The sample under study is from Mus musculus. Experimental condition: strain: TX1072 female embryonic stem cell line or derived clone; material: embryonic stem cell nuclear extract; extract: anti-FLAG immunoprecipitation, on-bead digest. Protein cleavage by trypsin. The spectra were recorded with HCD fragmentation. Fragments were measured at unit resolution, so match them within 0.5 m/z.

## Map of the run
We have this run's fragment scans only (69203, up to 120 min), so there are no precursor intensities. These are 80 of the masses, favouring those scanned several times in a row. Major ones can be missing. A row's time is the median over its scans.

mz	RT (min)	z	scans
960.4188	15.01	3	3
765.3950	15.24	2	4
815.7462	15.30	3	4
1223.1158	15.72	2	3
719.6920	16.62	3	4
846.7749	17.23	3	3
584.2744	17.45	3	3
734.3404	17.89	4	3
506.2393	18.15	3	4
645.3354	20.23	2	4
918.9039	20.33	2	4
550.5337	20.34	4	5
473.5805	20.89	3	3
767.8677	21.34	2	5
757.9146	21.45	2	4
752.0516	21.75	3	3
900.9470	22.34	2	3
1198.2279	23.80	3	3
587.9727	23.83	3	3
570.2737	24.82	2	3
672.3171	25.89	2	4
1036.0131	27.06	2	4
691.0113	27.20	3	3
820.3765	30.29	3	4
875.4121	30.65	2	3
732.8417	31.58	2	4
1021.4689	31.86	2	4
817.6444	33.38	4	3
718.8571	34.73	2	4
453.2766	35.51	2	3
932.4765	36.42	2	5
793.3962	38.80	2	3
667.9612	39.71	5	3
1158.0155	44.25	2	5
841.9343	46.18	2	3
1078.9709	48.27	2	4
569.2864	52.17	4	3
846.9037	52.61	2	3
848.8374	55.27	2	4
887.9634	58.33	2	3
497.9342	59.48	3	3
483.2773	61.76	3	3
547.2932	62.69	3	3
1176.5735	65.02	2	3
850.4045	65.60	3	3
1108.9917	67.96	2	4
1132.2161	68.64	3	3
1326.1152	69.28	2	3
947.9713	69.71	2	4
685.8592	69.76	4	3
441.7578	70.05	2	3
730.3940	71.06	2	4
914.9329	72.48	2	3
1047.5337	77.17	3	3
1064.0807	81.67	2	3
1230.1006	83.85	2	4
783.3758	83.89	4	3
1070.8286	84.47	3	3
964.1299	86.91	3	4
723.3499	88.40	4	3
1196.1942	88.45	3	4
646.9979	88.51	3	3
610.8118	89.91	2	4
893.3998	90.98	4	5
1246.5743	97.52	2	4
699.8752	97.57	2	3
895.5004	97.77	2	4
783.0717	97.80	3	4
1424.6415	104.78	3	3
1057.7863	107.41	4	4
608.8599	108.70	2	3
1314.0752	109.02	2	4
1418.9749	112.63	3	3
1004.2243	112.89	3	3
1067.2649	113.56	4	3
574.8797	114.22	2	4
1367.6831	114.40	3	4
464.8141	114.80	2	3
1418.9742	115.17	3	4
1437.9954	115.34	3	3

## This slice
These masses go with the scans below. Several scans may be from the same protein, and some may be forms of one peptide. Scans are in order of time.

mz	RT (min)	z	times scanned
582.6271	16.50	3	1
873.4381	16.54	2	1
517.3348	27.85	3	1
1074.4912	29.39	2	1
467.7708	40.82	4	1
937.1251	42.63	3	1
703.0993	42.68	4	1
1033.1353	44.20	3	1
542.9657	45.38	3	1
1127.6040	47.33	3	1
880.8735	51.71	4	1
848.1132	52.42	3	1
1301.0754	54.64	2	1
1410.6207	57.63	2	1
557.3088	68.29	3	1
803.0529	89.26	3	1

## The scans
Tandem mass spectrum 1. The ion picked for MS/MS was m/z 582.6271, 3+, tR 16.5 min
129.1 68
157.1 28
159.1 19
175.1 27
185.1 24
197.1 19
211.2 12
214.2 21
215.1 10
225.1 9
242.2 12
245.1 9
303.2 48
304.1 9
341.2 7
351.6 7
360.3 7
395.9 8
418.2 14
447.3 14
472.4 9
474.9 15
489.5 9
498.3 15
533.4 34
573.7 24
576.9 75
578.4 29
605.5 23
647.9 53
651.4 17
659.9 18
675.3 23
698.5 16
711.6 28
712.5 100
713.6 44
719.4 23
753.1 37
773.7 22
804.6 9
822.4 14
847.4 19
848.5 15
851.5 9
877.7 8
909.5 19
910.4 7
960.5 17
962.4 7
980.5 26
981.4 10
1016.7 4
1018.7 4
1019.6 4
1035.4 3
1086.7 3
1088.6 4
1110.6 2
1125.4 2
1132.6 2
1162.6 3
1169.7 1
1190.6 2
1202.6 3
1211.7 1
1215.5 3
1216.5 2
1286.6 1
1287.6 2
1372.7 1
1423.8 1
Call: QIADETKLNTVDDQR
Assignment confidence: 99%
From: a variant or close relative of Partitioning defective 3 homolog (Pard3, Q99NH2)
Peaks accounted for: parent-H2O+++ at 576.9; y2 at 303.2; y13++ at 753.1; y4 at 533.4; y1-H2O or b3++ at 157.1; y1 at 175.1; a2 at 214.2; y7 at 847.4; y11++ at 659.9; y8 at 960.5; b9-H2O++ at 498.3; y3 at 418.2; b2 at 242.2; b2-NH3 at 225.1; y9 at 1088.6

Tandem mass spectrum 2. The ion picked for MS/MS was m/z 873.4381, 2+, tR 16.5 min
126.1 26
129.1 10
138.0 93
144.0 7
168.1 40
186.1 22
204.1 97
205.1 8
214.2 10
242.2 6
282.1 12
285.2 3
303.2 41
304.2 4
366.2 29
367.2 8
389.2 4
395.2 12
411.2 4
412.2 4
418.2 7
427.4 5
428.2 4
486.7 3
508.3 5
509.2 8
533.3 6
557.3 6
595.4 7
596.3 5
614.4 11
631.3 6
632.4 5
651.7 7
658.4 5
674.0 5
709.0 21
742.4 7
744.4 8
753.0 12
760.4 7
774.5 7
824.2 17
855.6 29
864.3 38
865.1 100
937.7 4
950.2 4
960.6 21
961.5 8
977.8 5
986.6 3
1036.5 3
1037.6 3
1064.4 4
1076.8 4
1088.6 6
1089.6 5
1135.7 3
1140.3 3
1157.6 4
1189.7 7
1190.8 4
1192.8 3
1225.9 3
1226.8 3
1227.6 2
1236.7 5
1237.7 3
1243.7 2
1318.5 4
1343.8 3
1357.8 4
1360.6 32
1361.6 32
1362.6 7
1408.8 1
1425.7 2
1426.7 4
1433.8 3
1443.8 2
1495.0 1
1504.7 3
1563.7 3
The same neutral mass as scan 1, in a different charge state and at about the same time. Recurring here: that scan's b2, y2, y3, y4, y8, y9 and y13++.
Call: QIADETKLNTVDDQR
Assignment confidence: 99%
From: a variant or close relative of Partitioning defective 3 homolog (Pard3, Q99NH2)
Peaks accounted for: y2 at 303.2; parent-H2O++ at 864.3; y8 at 960.6; y13++ at 753.0; y5-H2O at 614.4; a2 at 214.2; y8 13C at 961.5; y10++ at 595.4; y10 at 1189.7; y3 at 418.2; y9 at 1088.6; y4 at 533.3; b5 at 557.3; b2 at 242.2; b6 at 658.4; y9 13C at 1089.6; y11 at 1318.5; y10 13C at 1190.8; b13-NH3 at 1426.7; b4-NH3 at 411.2; y12 at 1433.8; y13 at 1504.7; b13 at 1443.8; b13-H2O at 1425.7

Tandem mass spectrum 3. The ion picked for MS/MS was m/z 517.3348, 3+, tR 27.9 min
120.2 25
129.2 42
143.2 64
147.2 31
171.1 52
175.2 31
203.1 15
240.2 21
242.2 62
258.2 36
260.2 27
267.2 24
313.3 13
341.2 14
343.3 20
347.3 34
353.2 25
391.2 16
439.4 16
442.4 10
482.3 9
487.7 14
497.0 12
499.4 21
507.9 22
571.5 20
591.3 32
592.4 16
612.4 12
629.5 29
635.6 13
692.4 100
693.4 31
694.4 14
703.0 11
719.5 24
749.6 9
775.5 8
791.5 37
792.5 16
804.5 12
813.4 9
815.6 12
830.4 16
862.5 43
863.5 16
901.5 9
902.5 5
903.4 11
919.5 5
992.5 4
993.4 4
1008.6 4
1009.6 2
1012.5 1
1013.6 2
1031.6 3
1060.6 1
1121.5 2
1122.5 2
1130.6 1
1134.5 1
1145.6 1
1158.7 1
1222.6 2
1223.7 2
Call: R[Methyl]ATHLVTKAKVAIK
Assignment confidence: 30%
From: Serine/threonine-protein kinase SIK3 (Sik3, Q6P4S6), if the peptide is right
Peaks accounted for: b6 at 692.4; a1 at 143.2; b2 at 242.2; y1-H2O at 129.2; b6 13C at 693.4; y1 at 147.2; y6 at 629.5; y2 at 260.2; b3 at 343.3; y3-H2O at 313.3; y6-NH3 at 612.4; b9++ at 497.0; b7-H2O at 775.5; b9 at 992.5

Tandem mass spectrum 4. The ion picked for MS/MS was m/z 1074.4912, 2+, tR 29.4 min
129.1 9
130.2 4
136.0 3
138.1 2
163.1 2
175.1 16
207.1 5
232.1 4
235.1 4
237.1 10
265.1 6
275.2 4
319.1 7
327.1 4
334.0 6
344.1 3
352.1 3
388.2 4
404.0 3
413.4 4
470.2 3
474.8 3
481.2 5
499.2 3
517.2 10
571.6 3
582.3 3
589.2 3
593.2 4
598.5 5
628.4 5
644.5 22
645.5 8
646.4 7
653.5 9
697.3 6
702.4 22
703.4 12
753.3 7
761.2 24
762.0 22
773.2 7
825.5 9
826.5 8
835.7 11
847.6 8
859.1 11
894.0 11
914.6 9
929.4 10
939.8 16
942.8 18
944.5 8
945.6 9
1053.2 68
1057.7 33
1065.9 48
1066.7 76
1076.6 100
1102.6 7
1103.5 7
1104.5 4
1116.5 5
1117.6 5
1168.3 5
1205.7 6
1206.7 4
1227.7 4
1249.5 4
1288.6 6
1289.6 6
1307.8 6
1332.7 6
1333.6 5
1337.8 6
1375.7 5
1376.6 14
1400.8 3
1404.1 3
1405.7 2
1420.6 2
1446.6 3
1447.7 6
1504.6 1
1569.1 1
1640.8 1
Call: TYSFEQSWSSSRPASQSGR
Assignment confidence: 99%
From: Partitioning defective 3 homolog (Pard3, Q99NH2)
Peaks accounted for: y14++ at 761.2; y7 at 702.4; y12-H2O++ at 644.5; y17++ at 942.8; y1 at 175.1; y7 13C at 703.4; a2 at 237.1; y5-NH3 or y10++ at 517.2; y9 at 945.6; y12++ at 653.5; b7-H2O or y15++ at 825.5; y11-NH3 at 1102.6; y3 at 319.1; b3-H2O at 334.0; y12-NH3 at 1288.6; b2 at 265.1; b9 at 1116.5; b4-H2O at 481.2; y13-NH3 at 1375.7; b5 at 628.4; y2 at 232.1; b3 at 352.1; b12 at 1446.6; immonium Y at 136.0; b4 at 499.2

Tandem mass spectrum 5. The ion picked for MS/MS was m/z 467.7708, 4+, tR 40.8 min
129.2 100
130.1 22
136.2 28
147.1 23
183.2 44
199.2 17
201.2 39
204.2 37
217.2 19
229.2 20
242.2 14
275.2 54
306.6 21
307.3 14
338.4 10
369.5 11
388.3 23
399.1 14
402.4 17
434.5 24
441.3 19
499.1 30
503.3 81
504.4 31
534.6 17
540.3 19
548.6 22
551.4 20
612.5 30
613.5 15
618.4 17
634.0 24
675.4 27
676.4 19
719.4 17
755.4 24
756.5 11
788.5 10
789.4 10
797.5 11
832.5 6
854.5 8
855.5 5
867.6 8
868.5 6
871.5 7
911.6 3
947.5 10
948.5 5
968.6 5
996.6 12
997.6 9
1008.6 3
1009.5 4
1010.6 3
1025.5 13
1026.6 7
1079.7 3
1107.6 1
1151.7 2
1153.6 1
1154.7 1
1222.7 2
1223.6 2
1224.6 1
Call: LKAGDRLIEVNGVDLAGK
Assignment confidence: 99%
From: Partitioning defective 3 homolog (Pard3, Q99NH2)
Peaks accounted for: y1-H2O at 129.2; y5 at 503.3; y3 at 275.2; y2 at 204.2; y5 13C at 504.4; b9++ at 499.1; b12++ at 634.0; b8++ at 434.5; y8-H2O at 755.4; y1 at 147.1; y4 at 388.3; b10++ at 548.6; b2 at 242.2; b9 at 996.6; y8-H2O 13C at 756.5; b15++ at 797.5; b15-H2O++ at 788.5; b9 13C at 997.6; y9-H2O at 854.5; b8 at 867.6; a9 at 968.6

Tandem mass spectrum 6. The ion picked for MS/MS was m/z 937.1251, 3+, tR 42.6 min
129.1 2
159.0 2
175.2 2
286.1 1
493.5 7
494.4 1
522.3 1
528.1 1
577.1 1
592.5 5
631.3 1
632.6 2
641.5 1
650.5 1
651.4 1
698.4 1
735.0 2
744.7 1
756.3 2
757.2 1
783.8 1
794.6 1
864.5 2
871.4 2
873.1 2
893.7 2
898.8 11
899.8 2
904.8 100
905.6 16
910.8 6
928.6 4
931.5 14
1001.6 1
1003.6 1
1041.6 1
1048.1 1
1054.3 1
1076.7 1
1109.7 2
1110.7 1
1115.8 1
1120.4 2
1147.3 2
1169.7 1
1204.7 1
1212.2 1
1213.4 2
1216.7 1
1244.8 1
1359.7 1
Call: RISHSLYSGIEGLDES[Phospho]PTRNAALSR
Assignment confidence: 85%
From: Partitioning defective 3 homolog (Pard3, Q99NH2)
Peaks accounted for: parent-H3PO4+++ at 904.8; parent-H2O+++ at 931.5; y9++ at 493.5; y11-H3PO4++ at 592.5; b20++ at 1147.3; y8-NH3 at 871.4

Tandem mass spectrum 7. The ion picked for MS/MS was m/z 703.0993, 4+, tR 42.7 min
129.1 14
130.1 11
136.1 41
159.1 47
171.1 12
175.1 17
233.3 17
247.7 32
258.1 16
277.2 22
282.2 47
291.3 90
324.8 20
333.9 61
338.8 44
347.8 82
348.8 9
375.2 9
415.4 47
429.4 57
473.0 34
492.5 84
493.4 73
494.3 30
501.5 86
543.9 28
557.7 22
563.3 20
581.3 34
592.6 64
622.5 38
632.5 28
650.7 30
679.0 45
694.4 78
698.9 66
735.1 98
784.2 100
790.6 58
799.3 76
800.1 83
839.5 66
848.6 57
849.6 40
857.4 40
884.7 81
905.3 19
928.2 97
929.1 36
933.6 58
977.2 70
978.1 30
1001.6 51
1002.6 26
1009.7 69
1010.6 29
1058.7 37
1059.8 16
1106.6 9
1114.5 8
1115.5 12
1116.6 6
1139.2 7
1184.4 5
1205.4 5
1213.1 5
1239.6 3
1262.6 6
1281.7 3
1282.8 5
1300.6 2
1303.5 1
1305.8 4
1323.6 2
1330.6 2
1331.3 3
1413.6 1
Call: RISHSLYSGIEGLDES[Phospho]PTRNAALSR
Assignment confidence: 98%
From: Partitioning defective 3 homolog (Pard3, Q99NH2)
Peaks accounted for: y14++ at 784.2; y14-H3PO4++ at 735.1; y18-H3PO4++ at 928.2; b5++ at 291.3; b9++ at 501.5; b6++ at 347.8; b6 at 694.4; y18++ at 977.2; y19-H3PO4++ at 1009.7; y17++ at 933.6; b7++ at 429.4; y15++ at 848.6; b9 at 1001.6; parent-H3PO4++++ at 679.0; immonium Y at 136.1; b7 at 857.4; b11++ at 622.5; y19++ at 1058.7; b5 at 581.3; b8++ at 473.0; b4++ at 247.7; b12++ at 650.7; b9 13C at 1002.6; b10++ at 557.7; b5-H2O at 563.3; y16++ at 905.3; y1 at 175.1; a1 at 129.1; y20++ at 1115.5; y3 at 375.2; b10 at 1114.5; b12-H2O at 1282.8; y11 at 1281.7; b12 at 1300.6; b13 at 1413.6

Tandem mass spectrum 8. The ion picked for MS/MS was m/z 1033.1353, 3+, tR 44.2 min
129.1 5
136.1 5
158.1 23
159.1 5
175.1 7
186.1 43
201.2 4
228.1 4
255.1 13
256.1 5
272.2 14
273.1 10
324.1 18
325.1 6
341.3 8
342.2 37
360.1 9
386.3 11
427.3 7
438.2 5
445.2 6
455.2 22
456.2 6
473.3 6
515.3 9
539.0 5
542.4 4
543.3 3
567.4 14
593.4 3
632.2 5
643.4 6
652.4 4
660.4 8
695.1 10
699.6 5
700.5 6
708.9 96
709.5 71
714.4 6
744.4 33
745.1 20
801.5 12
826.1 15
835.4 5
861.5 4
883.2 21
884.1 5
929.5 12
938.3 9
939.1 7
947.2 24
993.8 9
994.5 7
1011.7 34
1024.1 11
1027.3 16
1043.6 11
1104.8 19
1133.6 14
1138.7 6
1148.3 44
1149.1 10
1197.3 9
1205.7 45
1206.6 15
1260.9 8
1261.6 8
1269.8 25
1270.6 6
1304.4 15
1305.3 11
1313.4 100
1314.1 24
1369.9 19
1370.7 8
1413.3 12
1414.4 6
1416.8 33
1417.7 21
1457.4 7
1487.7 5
Call: NASSISQDSWEQNYAPGEGFQSAKENPR
Assignment confidence: 99%
From: Partitioning defective 3 homolog (Pard3, Q99NH2)
Peaks accounted for: y23++ at 1313.4; y13++ at 708.9; y21++ at 1205.7; y20++ at 1148.3; b2 at 186.1; b4-H2O at 342.2; y18++ or b19++ at 1011.7; y13 at 1416.8; y14++ at 744.4; y22++ at 1269.8; y17++ at 947.2; a2 or y1-NH3 at 158.1; b5-H2O at 455.2; y16++ at 883.2; y13 13C at 1417.7; y24++ at 1369.9; y19++ at 1104.8; parent-H2O+++ at 1027.3; y15++ at 826.1; y10++ at 567.4; y10 at 1133.6; y2 at 272.2; b3-H2O or y2-NH3 at 255.1; y7 at 801.5; y25++ at 1413.3; y8 at 929.5; y3 at 386.3; b4 at 360.1; y4 at 515.3; y22-H2O++ at 1260.9; y1 at 175.1; y5 at 643.4; y6 at 714.4; b5 at 473.3; immonium Y at 136.1; y14 at 1487.7; b6-H2O at 542.4

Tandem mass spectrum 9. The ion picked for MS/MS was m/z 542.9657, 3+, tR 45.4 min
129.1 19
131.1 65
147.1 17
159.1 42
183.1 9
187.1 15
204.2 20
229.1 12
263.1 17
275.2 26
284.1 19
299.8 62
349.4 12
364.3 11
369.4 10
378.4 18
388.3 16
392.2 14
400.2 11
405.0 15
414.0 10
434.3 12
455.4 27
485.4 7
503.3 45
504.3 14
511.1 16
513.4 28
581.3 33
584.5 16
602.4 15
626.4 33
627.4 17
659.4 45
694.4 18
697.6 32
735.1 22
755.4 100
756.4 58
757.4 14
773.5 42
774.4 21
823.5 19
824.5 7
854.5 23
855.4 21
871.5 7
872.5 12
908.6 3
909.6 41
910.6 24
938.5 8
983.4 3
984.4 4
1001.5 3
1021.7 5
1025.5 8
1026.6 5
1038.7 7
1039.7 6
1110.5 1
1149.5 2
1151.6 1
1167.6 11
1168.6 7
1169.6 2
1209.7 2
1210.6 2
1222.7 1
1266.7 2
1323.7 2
Against scan 5, the neutral mass is about 241.18 Da lighter. Recurring here: that scan's y1, y2, y3, y4 and y5. Moved by the same mass: scan 5's b8 to 626.4 (b6 here), b9 to 755.4 (b7 here).
Call: AGDRLIEVNGVDLAGK
Assignment confidence: 99%
From: Partitioning defective 3 homolog (Pard3, Q99NH2)
Peaks accounted for: b7 at 755.4; b7 13C at 756.4; y5 at 503.3; y7 at 659.4; y8 at 773.5; b6 at 626.4; b5 or b10++ at 513.4; y3 at 275.2; b8 at 854.5; y8 13C at 774.4; y2 at 204.2; b2 at 129.1; b7++ or y8-H2O++ at 378.4; b6 13C at 627.4; y1 at 147.1; y4 at 388.3; y2-NH3 at 187.1; y6 at 602.4; y5 13C at 504.3; y9 at 872.5; b4 at 400.2; b10 at 1025.5; b10 13C at 1026.6; y10-NH3 at 984.4; y10 at 1001.5; y12-H2O at 1209.7; y12-H2O 13C at 1210.6

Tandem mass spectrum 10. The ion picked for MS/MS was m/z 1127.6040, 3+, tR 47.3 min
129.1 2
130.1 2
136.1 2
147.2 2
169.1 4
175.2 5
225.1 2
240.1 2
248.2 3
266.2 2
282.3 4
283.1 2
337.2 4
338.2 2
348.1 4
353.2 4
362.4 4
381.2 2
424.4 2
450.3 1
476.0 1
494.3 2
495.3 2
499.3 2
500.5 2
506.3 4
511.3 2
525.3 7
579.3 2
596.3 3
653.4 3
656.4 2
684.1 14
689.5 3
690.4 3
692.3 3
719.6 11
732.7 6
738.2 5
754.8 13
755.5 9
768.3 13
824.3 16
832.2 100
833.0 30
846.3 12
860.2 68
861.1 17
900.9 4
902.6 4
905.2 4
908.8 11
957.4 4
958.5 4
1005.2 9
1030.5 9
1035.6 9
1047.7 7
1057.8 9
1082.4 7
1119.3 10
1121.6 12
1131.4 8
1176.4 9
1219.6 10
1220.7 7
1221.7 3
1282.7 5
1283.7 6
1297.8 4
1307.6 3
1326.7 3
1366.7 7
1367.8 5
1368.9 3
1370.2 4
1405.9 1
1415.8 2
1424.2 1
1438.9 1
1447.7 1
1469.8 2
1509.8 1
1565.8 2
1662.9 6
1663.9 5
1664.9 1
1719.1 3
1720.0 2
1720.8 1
Call: LPHSAHASTKPPAAPALAPPSVLSTNVGSVYNTK
Assignment confidence: 99%
From: Partitioning defective 3 homolog (Pard3, Q99NH2)
Peaks accounted for: y16++ at 832.2; b18++ at 860.2; b17++ at 824.3; b14++ at 684.1; y7 at 768.3; parent-H2O+++ at 1121.6; b19++ at 908.8; b10 at 1030.5; y32+++ at 1057.8; y24++ at 1176.4; y10 at 1082.4; y4 at 525.3; b14 at 1366.7; y16 at 1662.9; y16 13C at 1663.9; y12 at 1282.7; b14 13C at 1367.8; b9 at 902.6; y3 at 362.4; b5 at 506.3; b3 at 348.1; b28-H2O++ at 1326.7; b18 at 1719.1; y2 at 248.2; b18 13C at 1720.0

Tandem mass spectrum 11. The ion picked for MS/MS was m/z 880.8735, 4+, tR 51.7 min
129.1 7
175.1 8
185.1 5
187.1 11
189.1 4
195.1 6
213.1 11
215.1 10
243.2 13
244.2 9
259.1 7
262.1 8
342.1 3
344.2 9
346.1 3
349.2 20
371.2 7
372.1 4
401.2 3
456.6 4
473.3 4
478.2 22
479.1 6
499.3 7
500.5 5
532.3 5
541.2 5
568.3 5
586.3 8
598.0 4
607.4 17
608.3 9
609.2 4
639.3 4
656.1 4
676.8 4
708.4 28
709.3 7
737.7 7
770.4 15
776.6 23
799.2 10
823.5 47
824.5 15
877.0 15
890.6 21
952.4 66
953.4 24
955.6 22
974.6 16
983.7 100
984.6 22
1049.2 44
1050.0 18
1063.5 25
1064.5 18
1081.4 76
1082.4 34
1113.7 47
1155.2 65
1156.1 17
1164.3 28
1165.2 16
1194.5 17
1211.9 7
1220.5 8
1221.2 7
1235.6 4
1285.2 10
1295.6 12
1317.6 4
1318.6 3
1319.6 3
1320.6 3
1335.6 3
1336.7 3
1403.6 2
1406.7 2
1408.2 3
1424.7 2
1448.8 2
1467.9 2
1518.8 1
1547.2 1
Call: AAIDKSYDKPMVDDDDEGMETLEEDTEESSR
Assignment confidence: 99%
From: Partitioning defective 3 homolog (Pard3, Q99NH2)
Peaks accounted for: b18++ at 983.7; y9 at 1081.4; y8 at 952.4; b21-H2O++ at 1155.2; y7 at 823.5; b20++ at 1113.7; b19++ at 1049.2; y9 13C at 1082.4; y6 at 708.4; b21++ at 1164.3; y9-H2O at 1063.5; y8 13C at 953.4; b21+++ at 776.6; y4 at 478.2; b16++ at 890.6; y3 at 349.2; y5 at 607.4; y10 at 1194.5; b18-H2O++ or b9-H2O at 974.6; y7 13C at 824.5; y11 at 1295.6; b23++ at 1285.2; b22++ or b11 at 1220.5; y1 at 175.1; y2 at 262.1; b6 at 586.3; b5 at 499.3; y6 13C at 709.3; b4 at 371.2; y4 13C at 479.1; y9++ at 541.2; b6-H2O at 568.3; y10++ at 598.0; y12 at 1424.7

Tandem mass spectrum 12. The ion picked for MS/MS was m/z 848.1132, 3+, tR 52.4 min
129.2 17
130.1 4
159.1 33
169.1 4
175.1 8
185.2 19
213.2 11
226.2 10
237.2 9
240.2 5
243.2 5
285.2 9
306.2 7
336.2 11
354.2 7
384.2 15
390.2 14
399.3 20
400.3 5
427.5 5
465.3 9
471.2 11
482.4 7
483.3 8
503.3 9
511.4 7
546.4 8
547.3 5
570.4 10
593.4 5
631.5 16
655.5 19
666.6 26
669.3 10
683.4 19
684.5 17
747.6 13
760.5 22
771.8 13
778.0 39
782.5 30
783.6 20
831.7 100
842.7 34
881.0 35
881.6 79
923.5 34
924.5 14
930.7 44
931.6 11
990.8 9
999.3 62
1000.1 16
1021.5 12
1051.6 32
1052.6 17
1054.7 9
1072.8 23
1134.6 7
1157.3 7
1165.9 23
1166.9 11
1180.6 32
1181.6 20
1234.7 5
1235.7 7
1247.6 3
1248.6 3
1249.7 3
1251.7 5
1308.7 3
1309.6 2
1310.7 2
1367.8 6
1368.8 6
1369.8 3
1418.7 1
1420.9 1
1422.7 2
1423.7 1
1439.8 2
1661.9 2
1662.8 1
Call: VIWFHVVPAANKEQYEQLSQR
Assignment confidence: 99%
From: Partitioning defective 3 homolog (Pard3, Q99NH2)
Peaks accounted for: y14++ at 831.7; y17++ at 999.3; y16++ at 930.7; y15++ at 881.0; y7 at 923.5; immonium W at 159.1; y8 at 1051.6; y9 at 1180.6; b6 at 782.5; y17+++ at 666.6; y19++ at 1165.9; y18++ at 1072.8; y6 at 760.5; b3 at 399.3; b6 13C at 783.6; y9 13C at 1181.6; a2 at 185.2; b5 at 683.4; y8 13C at 1052.6; y5 at 631.5; y7 13C at 924.5; y3 at 390.2; y12++ at 747.6; b2 at 213.2; y4 at 503.3; y2-H2O at 285.2; y1 at 175.1; b4 at 546.4; b3 13C at 400.3; b11 at 1234.7; y10 at 1308.7; y11 at 1422.7; y14 at 1661.9; y10 13C at 1309.6; y14 13C at 1662.8; y11 13C at 1423.7

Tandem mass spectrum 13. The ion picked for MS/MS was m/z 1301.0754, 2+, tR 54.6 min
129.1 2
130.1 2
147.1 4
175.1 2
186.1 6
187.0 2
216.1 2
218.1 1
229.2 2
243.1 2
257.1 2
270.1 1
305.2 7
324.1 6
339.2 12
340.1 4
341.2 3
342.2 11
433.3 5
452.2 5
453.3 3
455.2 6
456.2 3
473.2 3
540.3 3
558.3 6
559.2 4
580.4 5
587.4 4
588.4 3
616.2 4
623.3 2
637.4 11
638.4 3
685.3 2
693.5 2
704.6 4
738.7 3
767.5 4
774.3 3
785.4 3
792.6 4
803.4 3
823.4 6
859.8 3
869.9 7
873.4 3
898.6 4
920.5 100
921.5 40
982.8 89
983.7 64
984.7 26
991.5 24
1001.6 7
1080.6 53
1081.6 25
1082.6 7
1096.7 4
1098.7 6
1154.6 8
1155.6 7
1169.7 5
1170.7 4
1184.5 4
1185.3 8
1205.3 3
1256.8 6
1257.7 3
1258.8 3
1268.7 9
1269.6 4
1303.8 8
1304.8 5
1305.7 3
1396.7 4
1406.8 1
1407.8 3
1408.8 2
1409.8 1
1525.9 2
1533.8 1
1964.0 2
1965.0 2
Compared with scan 8, this peptide measures about 496.25 Da lighter. The peaks in common include scan 8's b2 and b5. Moved by the same mass: that scan's y5 to 147.1 (y1 here), y6 to 218.1 (y2 here), y7 to 305.2 (y3 here), y8 to 433.3 (y4 here), y10 to 637.4 (y6 here).
Call: NASSISQDSWEQNYAPGEGFQSAK
Assignment confidence: 99%
From: Partitioning defective 3 homolog (Pard3, Q99NH2)
Peaks accounted for: y9 at 920.5; y9 13C at 921.5; y10 at 991.5; b4-H2O at 342.2; y6 at 637.4; y12 at 1268.7; y11 at 1154.6; y3 at 305.2; y11 13C at 1155.6; b5-H2O at 455.2; b2 at 186.1; y8 at 823.4; y4 at 433.3; y5 at 580.4; y12 13C at 1269.6; y13 at 1396.7; y1 at 147.1; b8 at 803.4; b8-H2O at 785.4; b9-NH3 at 873.4; b5 at 473.2; y6 13C at 638.4; y1-NH3 at 130.1; y1-H2O at 129.1; y2 at 218.1

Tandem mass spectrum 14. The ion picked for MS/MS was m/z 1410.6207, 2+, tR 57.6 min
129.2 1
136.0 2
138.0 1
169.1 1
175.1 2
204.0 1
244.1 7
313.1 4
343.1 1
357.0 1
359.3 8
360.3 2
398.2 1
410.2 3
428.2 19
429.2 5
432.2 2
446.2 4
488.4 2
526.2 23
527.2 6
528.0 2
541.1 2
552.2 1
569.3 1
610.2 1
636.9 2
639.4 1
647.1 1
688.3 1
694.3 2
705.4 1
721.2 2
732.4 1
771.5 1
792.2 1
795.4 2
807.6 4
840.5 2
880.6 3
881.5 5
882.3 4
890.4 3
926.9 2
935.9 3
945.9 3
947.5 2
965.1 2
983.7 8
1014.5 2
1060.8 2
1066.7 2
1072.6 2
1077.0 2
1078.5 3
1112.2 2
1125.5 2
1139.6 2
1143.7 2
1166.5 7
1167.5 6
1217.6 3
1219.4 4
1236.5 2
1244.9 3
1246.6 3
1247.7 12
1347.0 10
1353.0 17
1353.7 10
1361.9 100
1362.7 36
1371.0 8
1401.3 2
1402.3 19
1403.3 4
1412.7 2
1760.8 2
Call: RSS[Phospho]DPALTGLSTSVSDNNFSSEEPSR
Assignment confidence: 60%
Competing matches: RS[Phospho]SDPALTGLSTSVSDNNFSSEEPSR 35%
Localization is not certain.
From: Partitioning defective 3 homolog (Pard3, Q99NH2)
Peaks accounted for under the best match: parent-H3PO4++ at 1361.9; b4 at 526.2; b4-H3PO4 at 428.2; b13 at 1353.7; y3 at 359.3; y10 at 1166.5; y10 13C at 1167.5; b4 13C at 527.2; b4-H3PO4 13C at 429.2; b3-H3PO4 at 313.1; b7 at 807.6; a8 at 880.6; b10 at 1078.5; b8-H2O at 890.4; y4 at 488.4; b9-H2O at 947.5; y1 at 175.1; y3 13C at 360.3

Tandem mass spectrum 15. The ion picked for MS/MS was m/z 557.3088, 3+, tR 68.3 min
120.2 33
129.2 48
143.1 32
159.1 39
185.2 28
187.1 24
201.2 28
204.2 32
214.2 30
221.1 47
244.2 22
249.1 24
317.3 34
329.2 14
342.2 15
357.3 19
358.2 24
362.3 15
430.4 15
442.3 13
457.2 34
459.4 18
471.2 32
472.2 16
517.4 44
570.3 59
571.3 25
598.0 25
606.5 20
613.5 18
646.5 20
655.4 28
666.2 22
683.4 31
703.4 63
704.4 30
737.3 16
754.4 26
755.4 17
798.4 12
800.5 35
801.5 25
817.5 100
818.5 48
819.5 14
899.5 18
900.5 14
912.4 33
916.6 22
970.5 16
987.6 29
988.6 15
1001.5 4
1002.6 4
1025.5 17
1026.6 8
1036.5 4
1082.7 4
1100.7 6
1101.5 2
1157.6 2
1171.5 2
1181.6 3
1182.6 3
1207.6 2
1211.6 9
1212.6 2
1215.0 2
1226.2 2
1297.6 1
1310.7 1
Call: VNDQLIAVNGESLLGK
Assignment confidence: 99%
From: Partitioning defective 3 homolog (Pard3, Q99NH2)
Peaks accounted for: y8 at 817.5; y7 at 703.4; b5 at 570.3; y8 13C at 818.5; y1-H2O at 129.2; y5 at 517.4; y3++ at 159.1; b4 at 457.2; y3 at 317.3; y2 at 204.2; b6 at 683.4; b2 at 214.2; y7 13C at 704.4; y10 at 987.6; a6 at 655.4; b7 at 754.4; b5 13C at 571.3; y2-NH3 at 187.1; y9 at 916.6; y6 at 646.5; y9-NH3 at 899.5; y10-NH3 at 970.5; b7-NH3 at 737.3; b6++ at 342.2; y10 13C at 988.6; y4 at 430.4; b3 at 329.2; y11 at 1100.7; y11-H2O at 1082.7; y11 13C at 1101.5

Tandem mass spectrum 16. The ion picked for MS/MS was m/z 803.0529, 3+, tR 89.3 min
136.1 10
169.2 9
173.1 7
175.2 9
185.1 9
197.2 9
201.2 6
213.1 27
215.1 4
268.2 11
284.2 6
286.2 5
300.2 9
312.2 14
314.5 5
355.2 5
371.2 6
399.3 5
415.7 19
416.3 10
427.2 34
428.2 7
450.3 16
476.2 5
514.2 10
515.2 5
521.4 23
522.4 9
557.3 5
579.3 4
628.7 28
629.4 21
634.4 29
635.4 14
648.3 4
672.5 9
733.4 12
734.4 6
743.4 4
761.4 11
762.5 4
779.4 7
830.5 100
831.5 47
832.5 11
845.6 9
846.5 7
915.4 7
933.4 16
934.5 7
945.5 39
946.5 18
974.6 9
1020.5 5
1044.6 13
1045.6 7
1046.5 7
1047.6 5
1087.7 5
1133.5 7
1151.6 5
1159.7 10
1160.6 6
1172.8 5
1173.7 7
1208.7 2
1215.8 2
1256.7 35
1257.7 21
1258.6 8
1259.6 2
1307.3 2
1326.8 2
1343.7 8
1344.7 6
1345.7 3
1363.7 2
Call: ATISDSADCSLSPDVDPVLAFQR
Assignment confidence: 99%
From: Partitioning defective 3 homolog (Pard3, Q99NH2)
Peaks accounted for: y7 at 830.5; y7 13C at 831.5; y8 at 945.5; y11 at 1256.7; y5 at 634.4; y4 at 521.4; y11 13C at 1257.7; y7++ at 415.7; y8 13C at 946.5; b10-H2O at 933.4; y3 at 450.3; y5 13C at 635.4; y9 at 1044.6; y6 or a8 at 733.4; b3-H2O at 268.2; b8 at 761.4; y10 at 1159.7; y12++ at 672.5; y1 at 175.2; y4 13C at 522.4; y12 at 1343.7; b12-H2O at 1133.5; y9 13C at 1045.6; b10-H2O 13C at 934.5; b2 at 173.1; y10 13C at 1160.6; y12 13C at 1344.7; b12 at 1151.6; b4-H2O at 355.2; b6-H2O at 557.3; b8-H2O at 743.4; b8 13C at 762.5; b14 at 1363.7

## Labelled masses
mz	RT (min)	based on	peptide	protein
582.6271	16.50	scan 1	QIADETKLNTVDDQR	a variant or close relative of Pard3
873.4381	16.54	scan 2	QIADETKLNTVDDQR	a variant or close relative of Pard3
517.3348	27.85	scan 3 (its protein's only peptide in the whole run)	R[Methyl]ATHLVTKAKVAIK (only a guess)	Sik3, if the peptide is right (rests on one peptide)
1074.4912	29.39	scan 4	TYSFEQSWSSSRPASQSGR	Pard3
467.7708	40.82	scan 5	LKAGDRLIEVNGVDLAGK	Pard3
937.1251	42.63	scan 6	RISHSLYSGIEGLDES[Phospho]PTRNAALSR	Pard3
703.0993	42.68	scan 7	RISHSLYSGIEGLDES[Phospho]PTRNAALSR	Pard3
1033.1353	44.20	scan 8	NASSISQDSWEQNYAPGEGFQSAKENPR	Pard3
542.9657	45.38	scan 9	AGDRLIEVNGVDLAGK	Pard3
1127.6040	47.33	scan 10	LPHSAHASTKPPAAPALAPPSVLSTNVGSVYNTK	Pard3
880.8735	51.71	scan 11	AAIDKSYDKPMVDDDDEGMETLEEDTEESSR	Pard3
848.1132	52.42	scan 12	VIWFHVVPAANKEQYEQLSQR	Pard3
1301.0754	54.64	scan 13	NASSISQDSWEQNYAPGEGFQSAK	Pard3
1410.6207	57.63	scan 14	RSS[Phospho]DPALTGLSTSVSDNNFSSEEPSR (site uncertain)	Pard3
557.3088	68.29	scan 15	VNDQLIAVNGESLLGK	Pard3
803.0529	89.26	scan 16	ATISDSADCSLSPDVDPVLAFQR	Pard3

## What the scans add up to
- Scans 1, 2, 4, 5, 6, 7, 8, 9, 10, 11, 12, 13, 14, 15 and 16: 13 peptides of Partitioning defective 3 homolog (Pard3, Q99NH2) or of its close relatives.